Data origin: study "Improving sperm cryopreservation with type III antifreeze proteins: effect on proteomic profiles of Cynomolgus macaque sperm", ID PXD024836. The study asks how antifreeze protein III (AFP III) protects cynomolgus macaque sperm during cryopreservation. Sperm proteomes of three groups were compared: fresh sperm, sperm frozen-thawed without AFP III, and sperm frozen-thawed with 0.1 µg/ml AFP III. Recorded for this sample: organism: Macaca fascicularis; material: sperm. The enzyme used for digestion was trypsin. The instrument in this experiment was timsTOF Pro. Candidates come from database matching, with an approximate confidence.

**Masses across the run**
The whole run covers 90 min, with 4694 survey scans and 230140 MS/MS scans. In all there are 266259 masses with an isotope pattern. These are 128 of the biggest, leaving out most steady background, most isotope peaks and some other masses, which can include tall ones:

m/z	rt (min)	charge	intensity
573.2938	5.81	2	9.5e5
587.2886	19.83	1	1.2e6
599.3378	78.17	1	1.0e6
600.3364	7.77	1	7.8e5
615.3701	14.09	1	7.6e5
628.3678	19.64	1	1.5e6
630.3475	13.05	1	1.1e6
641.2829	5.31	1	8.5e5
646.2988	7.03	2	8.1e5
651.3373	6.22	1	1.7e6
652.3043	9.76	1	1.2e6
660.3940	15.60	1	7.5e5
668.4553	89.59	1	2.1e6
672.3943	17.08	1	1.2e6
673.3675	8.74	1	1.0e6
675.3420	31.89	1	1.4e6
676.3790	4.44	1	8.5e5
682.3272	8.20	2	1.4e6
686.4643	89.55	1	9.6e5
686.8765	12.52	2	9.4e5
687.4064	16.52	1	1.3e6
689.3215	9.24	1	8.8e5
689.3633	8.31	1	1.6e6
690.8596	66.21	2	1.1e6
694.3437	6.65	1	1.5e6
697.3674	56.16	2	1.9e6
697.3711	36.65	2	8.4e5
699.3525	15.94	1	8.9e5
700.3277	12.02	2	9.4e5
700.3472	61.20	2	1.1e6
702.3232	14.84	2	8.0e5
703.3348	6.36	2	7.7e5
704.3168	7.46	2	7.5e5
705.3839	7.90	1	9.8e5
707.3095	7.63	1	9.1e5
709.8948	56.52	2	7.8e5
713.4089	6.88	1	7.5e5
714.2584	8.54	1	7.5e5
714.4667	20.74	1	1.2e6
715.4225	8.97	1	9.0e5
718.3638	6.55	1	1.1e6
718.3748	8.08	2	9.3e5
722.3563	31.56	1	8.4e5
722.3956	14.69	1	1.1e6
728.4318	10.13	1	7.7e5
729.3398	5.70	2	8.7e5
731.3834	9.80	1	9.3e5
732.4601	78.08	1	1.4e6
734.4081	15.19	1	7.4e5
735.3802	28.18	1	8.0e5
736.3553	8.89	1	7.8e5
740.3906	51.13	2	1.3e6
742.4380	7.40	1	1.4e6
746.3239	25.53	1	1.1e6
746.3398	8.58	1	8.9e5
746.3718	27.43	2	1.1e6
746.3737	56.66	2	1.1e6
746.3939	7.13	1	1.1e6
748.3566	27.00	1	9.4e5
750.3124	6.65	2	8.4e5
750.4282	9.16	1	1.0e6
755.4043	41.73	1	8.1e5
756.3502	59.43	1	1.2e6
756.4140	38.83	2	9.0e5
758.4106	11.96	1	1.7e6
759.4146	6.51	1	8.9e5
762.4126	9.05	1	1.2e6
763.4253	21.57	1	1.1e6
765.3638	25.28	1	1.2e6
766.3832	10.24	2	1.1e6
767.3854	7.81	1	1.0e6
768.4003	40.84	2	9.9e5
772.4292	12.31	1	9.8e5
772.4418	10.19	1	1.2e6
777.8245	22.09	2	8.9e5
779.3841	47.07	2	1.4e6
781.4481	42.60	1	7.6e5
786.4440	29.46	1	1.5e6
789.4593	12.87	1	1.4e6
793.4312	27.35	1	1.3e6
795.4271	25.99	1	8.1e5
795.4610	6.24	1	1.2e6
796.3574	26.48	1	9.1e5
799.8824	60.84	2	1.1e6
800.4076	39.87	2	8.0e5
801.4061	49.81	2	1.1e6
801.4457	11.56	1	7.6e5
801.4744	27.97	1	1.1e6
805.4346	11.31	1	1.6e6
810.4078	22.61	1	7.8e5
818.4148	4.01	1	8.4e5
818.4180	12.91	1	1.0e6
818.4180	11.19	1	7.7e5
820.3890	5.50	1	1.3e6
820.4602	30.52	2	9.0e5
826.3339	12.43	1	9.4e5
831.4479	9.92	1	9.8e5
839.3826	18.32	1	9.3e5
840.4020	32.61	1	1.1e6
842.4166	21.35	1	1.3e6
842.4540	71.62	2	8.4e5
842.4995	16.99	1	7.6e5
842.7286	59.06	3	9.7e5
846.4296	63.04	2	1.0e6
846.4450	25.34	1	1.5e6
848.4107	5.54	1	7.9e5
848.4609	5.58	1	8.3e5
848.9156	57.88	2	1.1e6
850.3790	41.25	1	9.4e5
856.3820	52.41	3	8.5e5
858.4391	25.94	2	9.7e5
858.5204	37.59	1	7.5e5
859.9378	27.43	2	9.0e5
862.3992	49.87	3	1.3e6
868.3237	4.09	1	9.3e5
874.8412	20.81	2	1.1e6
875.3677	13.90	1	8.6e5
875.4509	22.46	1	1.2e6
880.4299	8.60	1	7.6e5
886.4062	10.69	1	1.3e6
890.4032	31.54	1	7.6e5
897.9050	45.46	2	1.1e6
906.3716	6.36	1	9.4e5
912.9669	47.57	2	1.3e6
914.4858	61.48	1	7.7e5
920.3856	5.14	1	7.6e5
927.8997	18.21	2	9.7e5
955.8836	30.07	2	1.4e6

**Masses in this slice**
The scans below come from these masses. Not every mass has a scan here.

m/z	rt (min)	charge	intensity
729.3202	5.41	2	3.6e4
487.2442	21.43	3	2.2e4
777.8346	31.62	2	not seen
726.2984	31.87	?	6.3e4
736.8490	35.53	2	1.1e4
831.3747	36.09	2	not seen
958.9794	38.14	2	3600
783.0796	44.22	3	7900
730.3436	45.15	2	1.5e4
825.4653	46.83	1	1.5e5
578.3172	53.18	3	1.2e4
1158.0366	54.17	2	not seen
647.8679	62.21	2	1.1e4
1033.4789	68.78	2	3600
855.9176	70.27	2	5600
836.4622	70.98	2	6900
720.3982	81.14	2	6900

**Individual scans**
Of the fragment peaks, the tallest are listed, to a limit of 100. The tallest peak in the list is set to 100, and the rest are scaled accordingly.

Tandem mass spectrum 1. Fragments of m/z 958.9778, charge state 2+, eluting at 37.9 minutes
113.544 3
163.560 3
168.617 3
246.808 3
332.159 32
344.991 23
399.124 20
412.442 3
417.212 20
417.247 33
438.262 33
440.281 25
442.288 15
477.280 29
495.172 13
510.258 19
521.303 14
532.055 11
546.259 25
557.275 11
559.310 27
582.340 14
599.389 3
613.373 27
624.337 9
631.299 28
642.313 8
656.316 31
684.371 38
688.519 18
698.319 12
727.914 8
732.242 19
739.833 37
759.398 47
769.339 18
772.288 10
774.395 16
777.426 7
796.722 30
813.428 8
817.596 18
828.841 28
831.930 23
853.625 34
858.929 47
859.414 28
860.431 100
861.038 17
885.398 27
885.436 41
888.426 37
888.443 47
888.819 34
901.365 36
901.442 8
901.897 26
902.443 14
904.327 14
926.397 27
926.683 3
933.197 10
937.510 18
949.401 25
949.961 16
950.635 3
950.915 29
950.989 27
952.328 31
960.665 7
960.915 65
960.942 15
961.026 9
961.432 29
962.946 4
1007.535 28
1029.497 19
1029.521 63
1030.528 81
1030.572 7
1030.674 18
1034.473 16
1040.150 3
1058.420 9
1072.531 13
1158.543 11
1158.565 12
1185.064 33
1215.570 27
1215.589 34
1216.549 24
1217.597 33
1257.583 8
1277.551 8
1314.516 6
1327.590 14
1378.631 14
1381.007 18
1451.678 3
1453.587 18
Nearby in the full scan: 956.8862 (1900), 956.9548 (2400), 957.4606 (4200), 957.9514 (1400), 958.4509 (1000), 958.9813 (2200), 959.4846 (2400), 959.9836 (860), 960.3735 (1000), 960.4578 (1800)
First choice: TVGPIAYGEPSASQAAELR
How sure: about even
Identified fragments:
417.247,y3
521.303,b6-H2O
559.310,y5
684.371,b7-H2O
759.398,b8
774.395,y7
858.929,y17++
888.443,b9
949.961,p-H2O++
1029.521,y10
1030.528,y10 M+1
1072.531,b11
1158.565,y11
1215.589,y12
1378.631,y13

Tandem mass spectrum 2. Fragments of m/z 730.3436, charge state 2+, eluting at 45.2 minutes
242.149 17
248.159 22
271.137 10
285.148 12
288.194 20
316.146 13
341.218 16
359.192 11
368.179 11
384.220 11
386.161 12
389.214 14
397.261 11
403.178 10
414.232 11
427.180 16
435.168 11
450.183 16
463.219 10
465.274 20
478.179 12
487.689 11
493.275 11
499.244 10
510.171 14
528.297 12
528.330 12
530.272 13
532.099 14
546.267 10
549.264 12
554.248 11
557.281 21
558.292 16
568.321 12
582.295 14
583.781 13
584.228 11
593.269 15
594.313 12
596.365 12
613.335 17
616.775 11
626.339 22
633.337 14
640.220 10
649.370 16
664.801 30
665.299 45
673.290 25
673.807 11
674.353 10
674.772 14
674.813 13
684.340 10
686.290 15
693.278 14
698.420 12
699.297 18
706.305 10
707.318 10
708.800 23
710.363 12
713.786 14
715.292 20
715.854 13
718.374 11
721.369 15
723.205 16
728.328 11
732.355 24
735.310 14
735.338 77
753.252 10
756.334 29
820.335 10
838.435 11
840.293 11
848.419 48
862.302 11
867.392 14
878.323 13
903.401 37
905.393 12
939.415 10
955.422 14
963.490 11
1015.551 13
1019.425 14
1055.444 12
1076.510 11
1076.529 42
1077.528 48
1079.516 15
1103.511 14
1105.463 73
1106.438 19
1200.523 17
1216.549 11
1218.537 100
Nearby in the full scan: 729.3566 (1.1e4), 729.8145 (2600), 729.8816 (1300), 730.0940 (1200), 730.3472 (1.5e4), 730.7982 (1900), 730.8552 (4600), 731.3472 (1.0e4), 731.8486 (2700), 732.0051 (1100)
First choice: LQLSDFYTEDTK
How sure: almost certain
Identified fragments:
242.149,b2
248.159,y2
316.146,internal LSD
463.219,internal LSDF
557.281,b5
593.269,y5
664.801,y11-H2O++
665.299,y11-NH3++
673.807,y11++
756.334,y6
903.401,y7
1079.516,b9-H2O
1105.463,y9
1200.523,y10-H2O
1218.537,y10

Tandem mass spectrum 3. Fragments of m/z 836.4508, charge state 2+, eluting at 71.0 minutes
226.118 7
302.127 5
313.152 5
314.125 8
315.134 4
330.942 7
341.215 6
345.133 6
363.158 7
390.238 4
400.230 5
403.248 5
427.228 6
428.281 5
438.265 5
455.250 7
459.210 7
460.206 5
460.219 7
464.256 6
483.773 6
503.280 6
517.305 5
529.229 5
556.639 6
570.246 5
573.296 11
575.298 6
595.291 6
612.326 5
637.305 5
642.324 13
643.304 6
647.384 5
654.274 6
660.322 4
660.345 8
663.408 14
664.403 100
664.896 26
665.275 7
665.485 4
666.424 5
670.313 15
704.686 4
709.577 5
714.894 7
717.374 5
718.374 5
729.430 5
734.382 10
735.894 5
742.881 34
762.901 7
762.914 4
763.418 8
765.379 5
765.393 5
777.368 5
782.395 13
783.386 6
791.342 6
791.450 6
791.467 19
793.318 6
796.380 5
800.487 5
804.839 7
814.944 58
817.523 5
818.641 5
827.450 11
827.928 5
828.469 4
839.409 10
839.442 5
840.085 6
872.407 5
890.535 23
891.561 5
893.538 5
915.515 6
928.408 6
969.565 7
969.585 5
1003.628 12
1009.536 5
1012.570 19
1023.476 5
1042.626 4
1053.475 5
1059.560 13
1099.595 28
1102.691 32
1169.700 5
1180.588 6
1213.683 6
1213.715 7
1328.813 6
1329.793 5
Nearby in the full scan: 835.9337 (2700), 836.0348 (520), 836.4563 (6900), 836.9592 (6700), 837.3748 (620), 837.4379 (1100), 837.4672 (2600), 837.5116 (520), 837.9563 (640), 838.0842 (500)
First choice: FPSQLSPDLK[Carbamyl]DLLR
How sure: less likely
Identified fragments:
460.219,b4
573.296,b5
642.324,b6-H2O
643.304,b6-NH3
660.322,b6
762.914,y13++
800.487,y6
827.450,p-H2O++
827.928,p-NH3++
872.407,b8
915.515,y7
1012.570,y8
1099.595,y9

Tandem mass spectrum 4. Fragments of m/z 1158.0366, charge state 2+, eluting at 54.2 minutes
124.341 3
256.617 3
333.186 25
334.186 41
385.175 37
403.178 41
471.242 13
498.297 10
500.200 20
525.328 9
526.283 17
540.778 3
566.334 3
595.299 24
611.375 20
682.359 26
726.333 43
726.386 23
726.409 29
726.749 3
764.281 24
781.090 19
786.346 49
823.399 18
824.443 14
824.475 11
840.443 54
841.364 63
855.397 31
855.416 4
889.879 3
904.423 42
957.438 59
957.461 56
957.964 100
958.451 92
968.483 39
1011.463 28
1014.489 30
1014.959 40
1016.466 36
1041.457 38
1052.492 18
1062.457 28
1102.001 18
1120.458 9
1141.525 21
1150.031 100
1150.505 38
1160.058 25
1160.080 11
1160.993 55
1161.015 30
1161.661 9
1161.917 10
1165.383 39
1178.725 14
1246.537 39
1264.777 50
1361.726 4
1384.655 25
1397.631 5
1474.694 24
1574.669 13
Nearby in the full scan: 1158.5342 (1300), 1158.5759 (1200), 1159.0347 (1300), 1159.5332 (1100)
First choice: SLSDPILNQTQYNDEYTWK
How sure: about even
Identified fragments:
333.186,y2
385.175,b4-H2O
403.178,b4
595.299,b6-H2O
726.333,y5
726.409,b7
786.346,y12-H2O++
823.399,b8-NH3
840.443,b8
841.364,y6
968.483,b9
1014.489,y16++
1246.537,y9
1474.694,b13

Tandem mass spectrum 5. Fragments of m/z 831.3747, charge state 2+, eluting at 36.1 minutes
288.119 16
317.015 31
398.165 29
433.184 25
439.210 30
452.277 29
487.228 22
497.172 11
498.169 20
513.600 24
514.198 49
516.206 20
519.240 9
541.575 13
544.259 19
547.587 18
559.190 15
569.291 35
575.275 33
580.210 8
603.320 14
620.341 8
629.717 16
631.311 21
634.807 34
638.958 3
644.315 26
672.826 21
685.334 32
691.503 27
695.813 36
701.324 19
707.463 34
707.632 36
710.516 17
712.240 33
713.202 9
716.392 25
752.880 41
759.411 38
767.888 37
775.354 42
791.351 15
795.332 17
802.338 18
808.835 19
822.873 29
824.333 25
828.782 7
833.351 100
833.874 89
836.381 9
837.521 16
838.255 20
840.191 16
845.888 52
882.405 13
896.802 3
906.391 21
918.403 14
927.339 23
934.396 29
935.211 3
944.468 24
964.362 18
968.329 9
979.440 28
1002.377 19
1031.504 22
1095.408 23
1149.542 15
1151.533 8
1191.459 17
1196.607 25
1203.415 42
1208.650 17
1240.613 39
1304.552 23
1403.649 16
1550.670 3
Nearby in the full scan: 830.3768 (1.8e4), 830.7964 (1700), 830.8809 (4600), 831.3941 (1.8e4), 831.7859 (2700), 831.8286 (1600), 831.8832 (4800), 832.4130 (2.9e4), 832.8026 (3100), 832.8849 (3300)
First choice: NFDHPIFC[Carbamidomethyl]C[Carbamidomethyl]LNPK
How sure: highly likely
Identified fragments:
497.172,b4-NH3
514.198,b4
631.311,y5
634.807,y10-NH3++
791.351,y6
822.873,p-NH3++
1191.459,b9
1304.552,b10

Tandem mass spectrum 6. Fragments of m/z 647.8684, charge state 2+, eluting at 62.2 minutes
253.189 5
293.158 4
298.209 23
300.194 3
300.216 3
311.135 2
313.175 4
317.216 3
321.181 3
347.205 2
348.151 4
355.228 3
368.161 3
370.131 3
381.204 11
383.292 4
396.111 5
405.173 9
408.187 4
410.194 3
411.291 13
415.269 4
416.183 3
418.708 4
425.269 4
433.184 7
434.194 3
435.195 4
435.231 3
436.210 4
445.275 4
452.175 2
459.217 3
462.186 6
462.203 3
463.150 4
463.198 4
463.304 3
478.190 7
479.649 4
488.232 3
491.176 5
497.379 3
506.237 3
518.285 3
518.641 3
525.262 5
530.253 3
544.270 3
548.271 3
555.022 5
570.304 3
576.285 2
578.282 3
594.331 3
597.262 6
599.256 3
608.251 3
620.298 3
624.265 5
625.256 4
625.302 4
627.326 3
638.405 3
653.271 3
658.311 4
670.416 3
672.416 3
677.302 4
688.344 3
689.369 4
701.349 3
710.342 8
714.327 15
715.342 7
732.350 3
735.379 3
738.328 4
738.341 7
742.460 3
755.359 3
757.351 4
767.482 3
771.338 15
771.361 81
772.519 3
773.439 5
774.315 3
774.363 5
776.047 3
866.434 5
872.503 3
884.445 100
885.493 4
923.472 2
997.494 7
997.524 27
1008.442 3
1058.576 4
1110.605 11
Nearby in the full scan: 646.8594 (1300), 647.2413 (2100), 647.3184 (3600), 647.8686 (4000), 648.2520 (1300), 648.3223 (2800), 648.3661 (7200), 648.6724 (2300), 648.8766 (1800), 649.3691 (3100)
First choice: ALLIIGGFEAYK
How sure: highly likely
Identified fragments:
298.209,b3
348.151,internal FEA
381.204,y3
405.173,internal GFEA
411.291,b4
714.327,y6
767.482,b8-H2O
771.361,y7
866.434,y8-H2O
884.445,y8
997.524,y9
1110.605,y10

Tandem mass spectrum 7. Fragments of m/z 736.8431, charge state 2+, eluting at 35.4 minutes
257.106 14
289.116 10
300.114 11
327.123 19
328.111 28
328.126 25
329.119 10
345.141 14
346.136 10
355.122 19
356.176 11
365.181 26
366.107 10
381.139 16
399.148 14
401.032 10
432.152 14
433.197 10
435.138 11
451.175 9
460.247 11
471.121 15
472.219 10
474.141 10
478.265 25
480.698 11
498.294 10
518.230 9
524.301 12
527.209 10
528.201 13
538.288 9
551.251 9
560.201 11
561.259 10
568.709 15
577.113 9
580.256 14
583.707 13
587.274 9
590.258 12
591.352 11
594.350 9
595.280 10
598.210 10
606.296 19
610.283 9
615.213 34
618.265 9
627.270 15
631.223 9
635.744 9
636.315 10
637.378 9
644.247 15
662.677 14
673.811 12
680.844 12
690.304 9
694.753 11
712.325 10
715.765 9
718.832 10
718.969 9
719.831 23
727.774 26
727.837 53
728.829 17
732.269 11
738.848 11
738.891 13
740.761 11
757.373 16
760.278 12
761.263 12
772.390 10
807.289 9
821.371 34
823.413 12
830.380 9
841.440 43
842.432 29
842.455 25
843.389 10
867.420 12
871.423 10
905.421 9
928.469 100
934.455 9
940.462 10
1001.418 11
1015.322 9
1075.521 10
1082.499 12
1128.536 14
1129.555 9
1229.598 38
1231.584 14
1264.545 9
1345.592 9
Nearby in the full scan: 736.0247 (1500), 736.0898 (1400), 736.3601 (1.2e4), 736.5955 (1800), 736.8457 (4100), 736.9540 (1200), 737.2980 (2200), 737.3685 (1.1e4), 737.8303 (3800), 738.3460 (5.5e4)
First choice: QDTAESYSLISMK
How sure: almost certain
Identified fragments:
327.123,b3-H2O
328.111,b3-NH3
345.141,b3
365.181,y3
399.148,b4-NH3
451.175,internal AESY
478.265,y4
527.209,b5-H2O
591.352,y5
606.296,y11-H2O++
615.213,b6-NH3
727.837,p-H2O++
841.440,y7
928.469,y8
1128.536,y10
1229.598,y11

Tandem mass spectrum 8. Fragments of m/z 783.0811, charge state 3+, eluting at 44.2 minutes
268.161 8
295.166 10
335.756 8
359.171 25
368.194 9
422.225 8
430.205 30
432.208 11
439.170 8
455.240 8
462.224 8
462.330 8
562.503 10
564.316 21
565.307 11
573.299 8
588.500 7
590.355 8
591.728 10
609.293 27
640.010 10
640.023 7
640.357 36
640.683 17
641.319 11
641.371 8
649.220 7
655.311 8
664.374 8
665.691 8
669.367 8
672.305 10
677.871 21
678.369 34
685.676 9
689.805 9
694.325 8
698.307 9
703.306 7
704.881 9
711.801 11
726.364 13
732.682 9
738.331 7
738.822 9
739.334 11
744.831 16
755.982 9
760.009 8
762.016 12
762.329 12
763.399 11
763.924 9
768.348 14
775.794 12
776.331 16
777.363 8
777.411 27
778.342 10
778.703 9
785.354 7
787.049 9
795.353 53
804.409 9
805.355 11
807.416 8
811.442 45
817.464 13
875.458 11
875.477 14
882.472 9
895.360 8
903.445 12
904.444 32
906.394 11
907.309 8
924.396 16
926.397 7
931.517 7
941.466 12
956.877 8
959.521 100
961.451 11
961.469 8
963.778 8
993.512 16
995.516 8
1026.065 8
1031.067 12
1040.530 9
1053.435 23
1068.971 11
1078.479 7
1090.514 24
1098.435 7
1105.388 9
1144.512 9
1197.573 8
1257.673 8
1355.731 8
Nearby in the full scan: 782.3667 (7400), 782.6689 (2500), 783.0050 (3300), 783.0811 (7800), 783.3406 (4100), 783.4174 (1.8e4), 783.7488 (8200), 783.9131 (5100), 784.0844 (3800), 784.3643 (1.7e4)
First choice: WTAAPAQPGLPGPATYKPELPGK
How sure: highly likely
Identified fragments:
359.171,b3
368.194,internal APAQ
430.205,b4
640.357,y6
669.367,y13-NH3++
677.871,y13++
678.369,y13++ M+1
726.364,b7
777.411,p-NH3+++
811.442,y16++
875.477,y17++
931.517,y8
959.521,y19++
993.512,b10
1257.673,y12
Another precursor seems to contribute: AFVHWYVGEGM[Oxidation]EEGEFSEAR (3+), giving b4 455.240, y5 609.293, b5 641.319, b7 903.445, y8 924.396

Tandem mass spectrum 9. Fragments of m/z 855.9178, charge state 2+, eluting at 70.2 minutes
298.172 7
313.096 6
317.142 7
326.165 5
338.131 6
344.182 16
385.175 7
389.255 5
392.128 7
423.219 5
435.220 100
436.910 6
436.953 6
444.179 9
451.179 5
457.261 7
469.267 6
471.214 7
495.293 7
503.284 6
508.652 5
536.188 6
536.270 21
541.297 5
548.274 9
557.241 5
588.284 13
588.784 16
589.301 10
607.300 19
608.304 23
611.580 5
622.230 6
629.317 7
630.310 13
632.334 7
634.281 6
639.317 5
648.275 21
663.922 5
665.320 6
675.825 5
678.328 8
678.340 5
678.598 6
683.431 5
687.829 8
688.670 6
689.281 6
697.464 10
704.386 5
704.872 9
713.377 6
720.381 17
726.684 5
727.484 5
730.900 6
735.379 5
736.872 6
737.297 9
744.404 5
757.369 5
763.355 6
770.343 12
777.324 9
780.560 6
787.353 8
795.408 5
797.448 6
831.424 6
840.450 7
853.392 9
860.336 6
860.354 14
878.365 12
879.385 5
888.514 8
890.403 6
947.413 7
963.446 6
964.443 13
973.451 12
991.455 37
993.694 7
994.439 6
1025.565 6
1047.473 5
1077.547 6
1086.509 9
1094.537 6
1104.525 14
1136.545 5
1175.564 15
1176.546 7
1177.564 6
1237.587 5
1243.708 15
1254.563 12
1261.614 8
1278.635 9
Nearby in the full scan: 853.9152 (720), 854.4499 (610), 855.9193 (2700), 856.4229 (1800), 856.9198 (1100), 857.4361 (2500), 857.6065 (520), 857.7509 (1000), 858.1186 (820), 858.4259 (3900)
First choice: TEIIC[Carbamidomethyl]C[Carbamidomethyl]TLIATPVGY
How sure: almost certain
Identified fragments:
298.172,internal TPV
326.165,b3-H2O
344.182,b3
435.220,y4
457.261,b4
536.270,y5
589.301,y6-H2O
607.300,y6
720.381,y7
777.324,b6
860.354,b7-H2O
878.365,b7
973.451,b8-H2O
991.455,b8
1086.509,b9-H2O
1094.537,y10
1104.525,b9
1175.564,b10
1254.563,y11

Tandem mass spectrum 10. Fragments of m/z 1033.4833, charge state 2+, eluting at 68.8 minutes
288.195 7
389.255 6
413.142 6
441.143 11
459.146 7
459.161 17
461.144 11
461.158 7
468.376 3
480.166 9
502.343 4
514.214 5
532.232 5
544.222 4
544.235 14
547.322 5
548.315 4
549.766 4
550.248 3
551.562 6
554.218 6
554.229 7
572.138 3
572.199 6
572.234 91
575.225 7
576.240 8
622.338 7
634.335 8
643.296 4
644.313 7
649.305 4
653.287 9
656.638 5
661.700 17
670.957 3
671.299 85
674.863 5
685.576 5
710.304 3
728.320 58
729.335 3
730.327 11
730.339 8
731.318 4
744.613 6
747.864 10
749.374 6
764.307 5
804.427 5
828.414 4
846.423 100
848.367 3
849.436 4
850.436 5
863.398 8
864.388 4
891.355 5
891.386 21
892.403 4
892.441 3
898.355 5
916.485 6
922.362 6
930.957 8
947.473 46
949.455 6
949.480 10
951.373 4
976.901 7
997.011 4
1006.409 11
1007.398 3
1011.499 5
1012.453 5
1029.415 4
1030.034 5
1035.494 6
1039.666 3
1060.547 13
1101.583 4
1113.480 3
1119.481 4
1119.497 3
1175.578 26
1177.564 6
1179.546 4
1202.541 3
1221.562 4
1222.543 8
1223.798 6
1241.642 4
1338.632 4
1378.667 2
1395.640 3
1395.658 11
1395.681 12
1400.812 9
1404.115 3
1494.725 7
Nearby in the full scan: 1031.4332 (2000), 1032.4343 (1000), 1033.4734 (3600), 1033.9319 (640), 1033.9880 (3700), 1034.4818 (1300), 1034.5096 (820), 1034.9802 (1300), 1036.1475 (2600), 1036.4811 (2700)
First choice: [Gln->pyro-Glu]-QMSEIVGYDLTPDSGTTLR
How sure: almost certain
Identified fragments:
389.255,y3
441.143,b4-H2O
459.161,b4
544.235,a5
547.322,y5
554.229,b5-H2O
572.234,b5
634.335,y6
653.287,b6-H2O
671.299,b6
710.304,b7-H2O
728.320,b7
747.864,y14++
749.374,y7
804.427,y15++
828.414,y8-H2O
846.423,y8
891.386,b8
947.473,y9
1006.409,b9
1060.547,y10
1119.497,b10
1175.578,y11
1202.541,b11-H2O
1338.632,y12
1378.667,y13-NH3
1395.681,y13
1494.725,y14

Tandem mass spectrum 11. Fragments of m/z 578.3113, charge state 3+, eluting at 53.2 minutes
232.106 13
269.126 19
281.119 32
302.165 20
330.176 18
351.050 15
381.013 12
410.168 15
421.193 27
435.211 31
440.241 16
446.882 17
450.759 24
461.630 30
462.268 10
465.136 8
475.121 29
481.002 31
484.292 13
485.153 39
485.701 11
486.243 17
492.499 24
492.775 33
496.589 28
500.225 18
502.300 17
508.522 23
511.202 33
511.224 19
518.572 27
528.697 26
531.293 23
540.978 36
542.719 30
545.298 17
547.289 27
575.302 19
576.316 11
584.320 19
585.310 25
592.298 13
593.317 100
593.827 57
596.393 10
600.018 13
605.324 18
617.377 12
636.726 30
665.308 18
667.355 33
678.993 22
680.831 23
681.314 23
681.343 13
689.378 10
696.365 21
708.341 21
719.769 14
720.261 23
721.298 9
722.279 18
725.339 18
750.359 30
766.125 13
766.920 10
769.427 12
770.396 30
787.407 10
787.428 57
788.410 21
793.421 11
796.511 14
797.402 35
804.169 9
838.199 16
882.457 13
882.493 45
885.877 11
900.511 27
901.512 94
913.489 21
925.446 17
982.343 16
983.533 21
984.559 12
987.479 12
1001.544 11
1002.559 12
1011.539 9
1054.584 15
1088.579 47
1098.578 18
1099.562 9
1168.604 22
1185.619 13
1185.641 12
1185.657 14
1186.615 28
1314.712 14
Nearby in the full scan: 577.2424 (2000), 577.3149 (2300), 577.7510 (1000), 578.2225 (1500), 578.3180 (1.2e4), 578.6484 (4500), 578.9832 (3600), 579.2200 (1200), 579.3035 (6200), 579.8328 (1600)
First choice: VTLSFPSTLQTGTGT[Dehydrated]LK
How sure: less likely
Other contenders: VTLSFPSTLQT[Dehydrated]GTGTLK (less likely); VTLSFPSTLQTGT[Dehydrated]GTLK (less likely)
The doubt is over which residue is modified.
Identified fragments (best match):
450.759,y9++
492.775,y10-NH3++
545.298,y16+++
584.320,y12-H2O++
593.317,y12++
766.920,y15++
769.427,y8-H2O
770.396,y8-NH3
787.428,y8
882.493,y9-H2O
900.511,y9
983.533,y10-H2O
1001.544,y10
1088.579,y11
1168.604,y12-NH3
1185.641,y12
1314.712,y13-H2O

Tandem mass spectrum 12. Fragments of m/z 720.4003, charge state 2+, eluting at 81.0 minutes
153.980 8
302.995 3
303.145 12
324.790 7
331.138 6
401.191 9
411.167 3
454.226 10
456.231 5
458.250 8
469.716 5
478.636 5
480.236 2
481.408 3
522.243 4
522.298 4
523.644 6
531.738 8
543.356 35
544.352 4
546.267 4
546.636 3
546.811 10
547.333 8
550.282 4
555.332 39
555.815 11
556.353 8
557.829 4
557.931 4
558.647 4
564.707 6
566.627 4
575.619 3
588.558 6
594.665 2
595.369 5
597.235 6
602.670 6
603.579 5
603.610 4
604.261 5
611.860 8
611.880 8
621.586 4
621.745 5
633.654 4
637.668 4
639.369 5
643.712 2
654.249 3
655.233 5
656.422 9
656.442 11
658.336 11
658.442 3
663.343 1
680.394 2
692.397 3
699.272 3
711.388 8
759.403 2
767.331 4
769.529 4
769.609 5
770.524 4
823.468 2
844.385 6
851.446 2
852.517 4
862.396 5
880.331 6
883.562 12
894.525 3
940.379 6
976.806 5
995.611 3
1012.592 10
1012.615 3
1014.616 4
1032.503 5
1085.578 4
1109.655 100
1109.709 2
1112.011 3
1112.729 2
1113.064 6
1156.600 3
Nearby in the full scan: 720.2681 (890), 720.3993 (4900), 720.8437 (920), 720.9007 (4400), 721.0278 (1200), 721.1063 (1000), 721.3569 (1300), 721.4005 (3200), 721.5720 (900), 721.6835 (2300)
First choice: C[Carbamidomethyl]GIPENLIAALLR
How sure: almost certain
Identified fragments:
303.145,a3
331.138,b3
454.226,internal IPEN
543.356,y5
546.811,y10-NH3++
555.332,y10++
611.880,y11++
654.249,b6-NH3
656.442,y6
711.388,p-H2O++
767.331,b7-NH3
769.529,y7
883.562,y8
1012.615,y9
1109.655,y10

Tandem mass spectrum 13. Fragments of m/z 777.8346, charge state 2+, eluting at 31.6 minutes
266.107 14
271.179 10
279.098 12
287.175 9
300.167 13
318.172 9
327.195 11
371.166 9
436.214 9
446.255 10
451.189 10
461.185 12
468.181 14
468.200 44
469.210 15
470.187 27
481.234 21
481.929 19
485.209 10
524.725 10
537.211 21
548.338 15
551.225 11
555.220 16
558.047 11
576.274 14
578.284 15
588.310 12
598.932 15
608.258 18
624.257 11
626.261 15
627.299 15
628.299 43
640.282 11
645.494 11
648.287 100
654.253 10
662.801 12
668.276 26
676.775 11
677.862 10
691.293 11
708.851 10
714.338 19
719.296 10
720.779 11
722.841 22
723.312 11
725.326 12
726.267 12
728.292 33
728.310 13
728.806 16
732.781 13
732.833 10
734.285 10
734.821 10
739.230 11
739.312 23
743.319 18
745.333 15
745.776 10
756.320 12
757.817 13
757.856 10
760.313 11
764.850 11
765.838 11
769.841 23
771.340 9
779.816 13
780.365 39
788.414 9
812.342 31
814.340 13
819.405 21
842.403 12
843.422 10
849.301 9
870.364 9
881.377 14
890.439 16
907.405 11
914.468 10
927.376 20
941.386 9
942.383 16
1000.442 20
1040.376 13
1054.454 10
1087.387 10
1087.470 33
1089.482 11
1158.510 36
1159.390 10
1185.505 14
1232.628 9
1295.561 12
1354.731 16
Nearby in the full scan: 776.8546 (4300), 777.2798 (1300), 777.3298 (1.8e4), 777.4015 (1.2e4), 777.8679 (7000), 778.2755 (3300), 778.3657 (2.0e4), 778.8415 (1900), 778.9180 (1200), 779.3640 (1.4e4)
First choice: VC[Carbamidomethyl]HASAWDFYNGK
How sure: almost certain
Identified fragments:
318.172,y3
468.200,b4
481.234,y4
537.211,b5-H2O
555.220,b5
608.258,b6-H2O
626.261,b6
628.299,y5
648.287,y11++
719.296,y12-H2O++
725.326,y6-H2O
728.310,y12++
728.806,y12++ M+1
743.319,y6
812.342,b7
927.376,b8
1000.442,y8
1087.470,y9
1158.510,y10
1295.561,y11

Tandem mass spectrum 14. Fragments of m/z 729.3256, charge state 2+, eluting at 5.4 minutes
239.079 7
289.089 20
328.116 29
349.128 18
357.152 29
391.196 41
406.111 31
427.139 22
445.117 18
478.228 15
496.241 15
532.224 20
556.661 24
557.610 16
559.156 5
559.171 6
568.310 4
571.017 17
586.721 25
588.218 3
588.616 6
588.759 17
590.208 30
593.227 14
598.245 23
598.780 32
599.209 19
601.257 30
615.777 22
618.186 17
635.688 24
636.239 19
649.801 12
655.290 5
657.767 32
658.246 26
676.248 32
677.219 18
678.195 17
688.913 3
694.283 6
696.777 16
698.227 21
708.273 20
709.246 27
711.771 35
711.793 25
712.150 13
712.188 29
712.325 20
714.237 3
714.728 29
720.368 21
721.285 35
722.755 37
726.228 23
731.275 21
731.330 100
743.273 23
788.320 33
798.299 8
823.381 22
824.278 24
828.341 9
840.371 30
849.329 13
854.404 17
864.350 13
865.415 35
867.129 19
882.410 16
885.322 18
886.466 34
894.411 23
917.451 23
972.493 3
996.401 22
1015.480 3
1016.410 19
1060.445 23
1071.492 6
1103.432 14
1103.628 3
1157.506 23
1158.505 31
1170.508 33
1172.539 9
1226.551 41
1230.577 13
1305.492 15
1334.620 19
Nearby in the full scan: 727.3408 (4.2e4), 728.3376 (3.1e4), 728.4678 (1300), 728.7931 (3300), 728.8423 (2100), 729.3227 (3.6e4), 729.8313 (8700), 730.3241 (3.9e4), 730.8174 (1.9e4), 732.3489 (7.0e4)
First choice: not identified

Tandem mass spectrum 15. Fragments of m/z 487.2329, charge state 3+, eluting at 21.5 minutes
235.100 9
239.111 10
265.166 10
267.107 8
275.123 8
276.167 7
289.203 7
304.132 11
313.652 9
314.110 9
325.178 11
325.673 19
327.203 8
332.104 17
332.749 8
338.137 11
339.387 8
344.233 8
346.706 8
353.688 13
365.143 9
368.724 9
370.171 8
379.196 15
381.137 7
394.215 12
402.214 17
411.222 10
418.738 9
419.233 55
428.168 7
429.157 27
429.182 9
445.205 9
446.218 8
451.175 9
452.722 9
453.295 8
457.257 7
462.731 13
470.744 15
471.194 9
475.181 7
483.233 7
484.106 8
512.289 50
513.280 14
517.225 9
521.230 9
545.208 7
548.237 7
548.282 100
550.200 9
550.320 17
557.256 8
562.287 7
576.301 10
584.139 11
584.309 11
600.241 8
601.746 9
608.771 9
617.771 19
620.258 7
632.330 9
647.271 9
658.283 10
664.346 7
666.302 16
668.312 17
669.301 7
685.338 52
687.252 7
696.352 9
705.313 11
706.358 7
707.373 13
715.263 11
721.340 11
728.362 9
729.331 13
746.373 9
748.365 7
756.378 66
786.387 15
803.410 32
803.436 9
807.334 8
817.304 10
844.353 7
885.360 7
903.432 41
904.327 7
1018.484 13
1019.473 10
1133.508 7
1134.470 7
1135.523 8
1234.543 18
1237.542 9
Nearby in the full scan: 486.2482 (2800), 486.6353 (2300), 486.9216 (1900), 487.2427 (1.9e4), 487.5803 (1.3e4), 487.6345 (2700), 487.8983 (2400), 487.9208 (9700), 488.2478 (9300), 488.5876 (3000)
First choice: KPTDDFAHEMIR
How sure: almost certain
Identified fragments:
327.203,b3
402.214,y3-NH3
419.233,y3
429.157,internal PTDD
471.194,internal DFAH
521.230,b9++
548.282,y4
557.256,b5
608.771,y10-H2O++
617.771,y10++
666.302,y11++
668.312,y5-NH3
685.338,y5
756.378,y6
903.432,y7
1018.484,y8
1133.508,y9
1234.543,y10

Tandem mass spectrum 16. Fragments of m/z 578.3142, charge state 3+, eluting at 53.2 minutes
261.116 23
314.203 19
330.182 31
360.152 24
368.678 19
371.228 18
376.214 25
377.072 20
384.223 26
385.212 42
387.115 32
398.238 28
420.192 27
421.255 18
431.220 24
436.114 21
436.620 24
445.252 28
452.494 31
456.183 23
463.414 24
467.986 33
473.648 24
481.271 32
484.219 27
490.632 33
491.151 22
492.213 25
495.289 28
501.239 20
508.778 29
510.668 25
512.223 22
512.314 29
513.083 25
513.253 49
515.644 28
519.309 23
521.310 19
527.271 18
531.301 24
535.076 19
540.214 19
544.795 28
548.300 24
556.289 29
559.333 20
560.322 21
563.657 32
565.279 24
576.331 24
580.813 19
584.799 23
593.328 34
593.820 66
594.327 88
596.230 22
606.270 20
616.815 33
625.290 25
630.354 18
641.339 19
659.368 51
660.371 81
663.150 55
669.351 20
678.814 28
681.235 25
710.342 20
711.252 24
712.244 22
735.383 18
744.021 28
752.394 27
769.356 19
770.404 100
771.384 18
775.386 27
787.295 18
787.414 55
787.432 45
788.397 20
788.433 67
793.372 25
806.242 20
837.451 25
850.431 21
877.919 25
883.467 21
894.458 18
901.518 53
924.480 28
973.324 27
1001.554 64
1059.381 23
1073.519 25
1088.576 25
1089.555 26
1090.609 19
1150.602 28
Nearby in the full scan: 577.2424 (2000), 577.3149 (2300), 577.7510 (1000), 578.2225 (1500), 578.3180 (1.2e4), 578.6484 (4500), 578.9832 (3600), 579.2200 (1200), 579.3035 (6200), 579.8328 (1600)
First choice: VTLSFPSTLQT[Dehydrated]GTGTLK
How sure: highly likely
Identified fragments:
314.203,b3
330.182,y7++
385.212,y8-H2O++
519.309,y5
544.795,y11++
548.300,b5
576.331,y6
584.799,y12-NH3++
593.328,y12++
659.368,y7
770.404,y8-NH3
787.432,y8
883.467,y9-NH3
1001.554,y10
1088.576,y11

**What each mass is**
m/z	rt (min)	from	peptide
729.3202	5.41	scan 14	no label
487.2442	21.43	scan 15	KPTDDFAHEMIR
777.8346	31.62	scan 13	VC[Carbamidomethyl]HASAWDFYNGK
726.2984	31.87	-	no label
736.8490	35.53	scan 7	QDTAESYSLISMK
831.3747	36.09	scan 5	NFDHPIFC[Carbamidomethyl]C[Carbamidomethyl]LNPK
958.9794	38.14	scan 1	TVGPIAYGEPSASQAAELR (uncertain)
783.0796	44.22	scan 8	WTAAPAQPGLPGPATYKPELPGK
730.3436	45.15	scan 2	LQLSDFYTEDTK
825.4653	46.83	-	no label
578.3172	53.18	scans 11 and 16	VTLSFPSTLQT[Dehydrated]GTGTLK
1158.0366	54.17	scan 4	SLSDPILNQTQYNDEYTWK (uncertain)
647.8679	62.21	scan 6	ALLIIGGFEAYK
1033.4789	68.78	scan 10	[Gln->pyro-Glu]-QMSEIVGYDLTPDSGTTLR
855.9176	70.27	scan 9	TEIIC[Carbamidomethyl]C[Carbamidomethyl]TLIATPVGY
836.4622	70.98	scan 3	FPSQLSPDLK[Carbamyl]DLLR (only a guess)
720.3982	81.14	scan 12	C[Carbamidomethyl]GIPENLIAALLR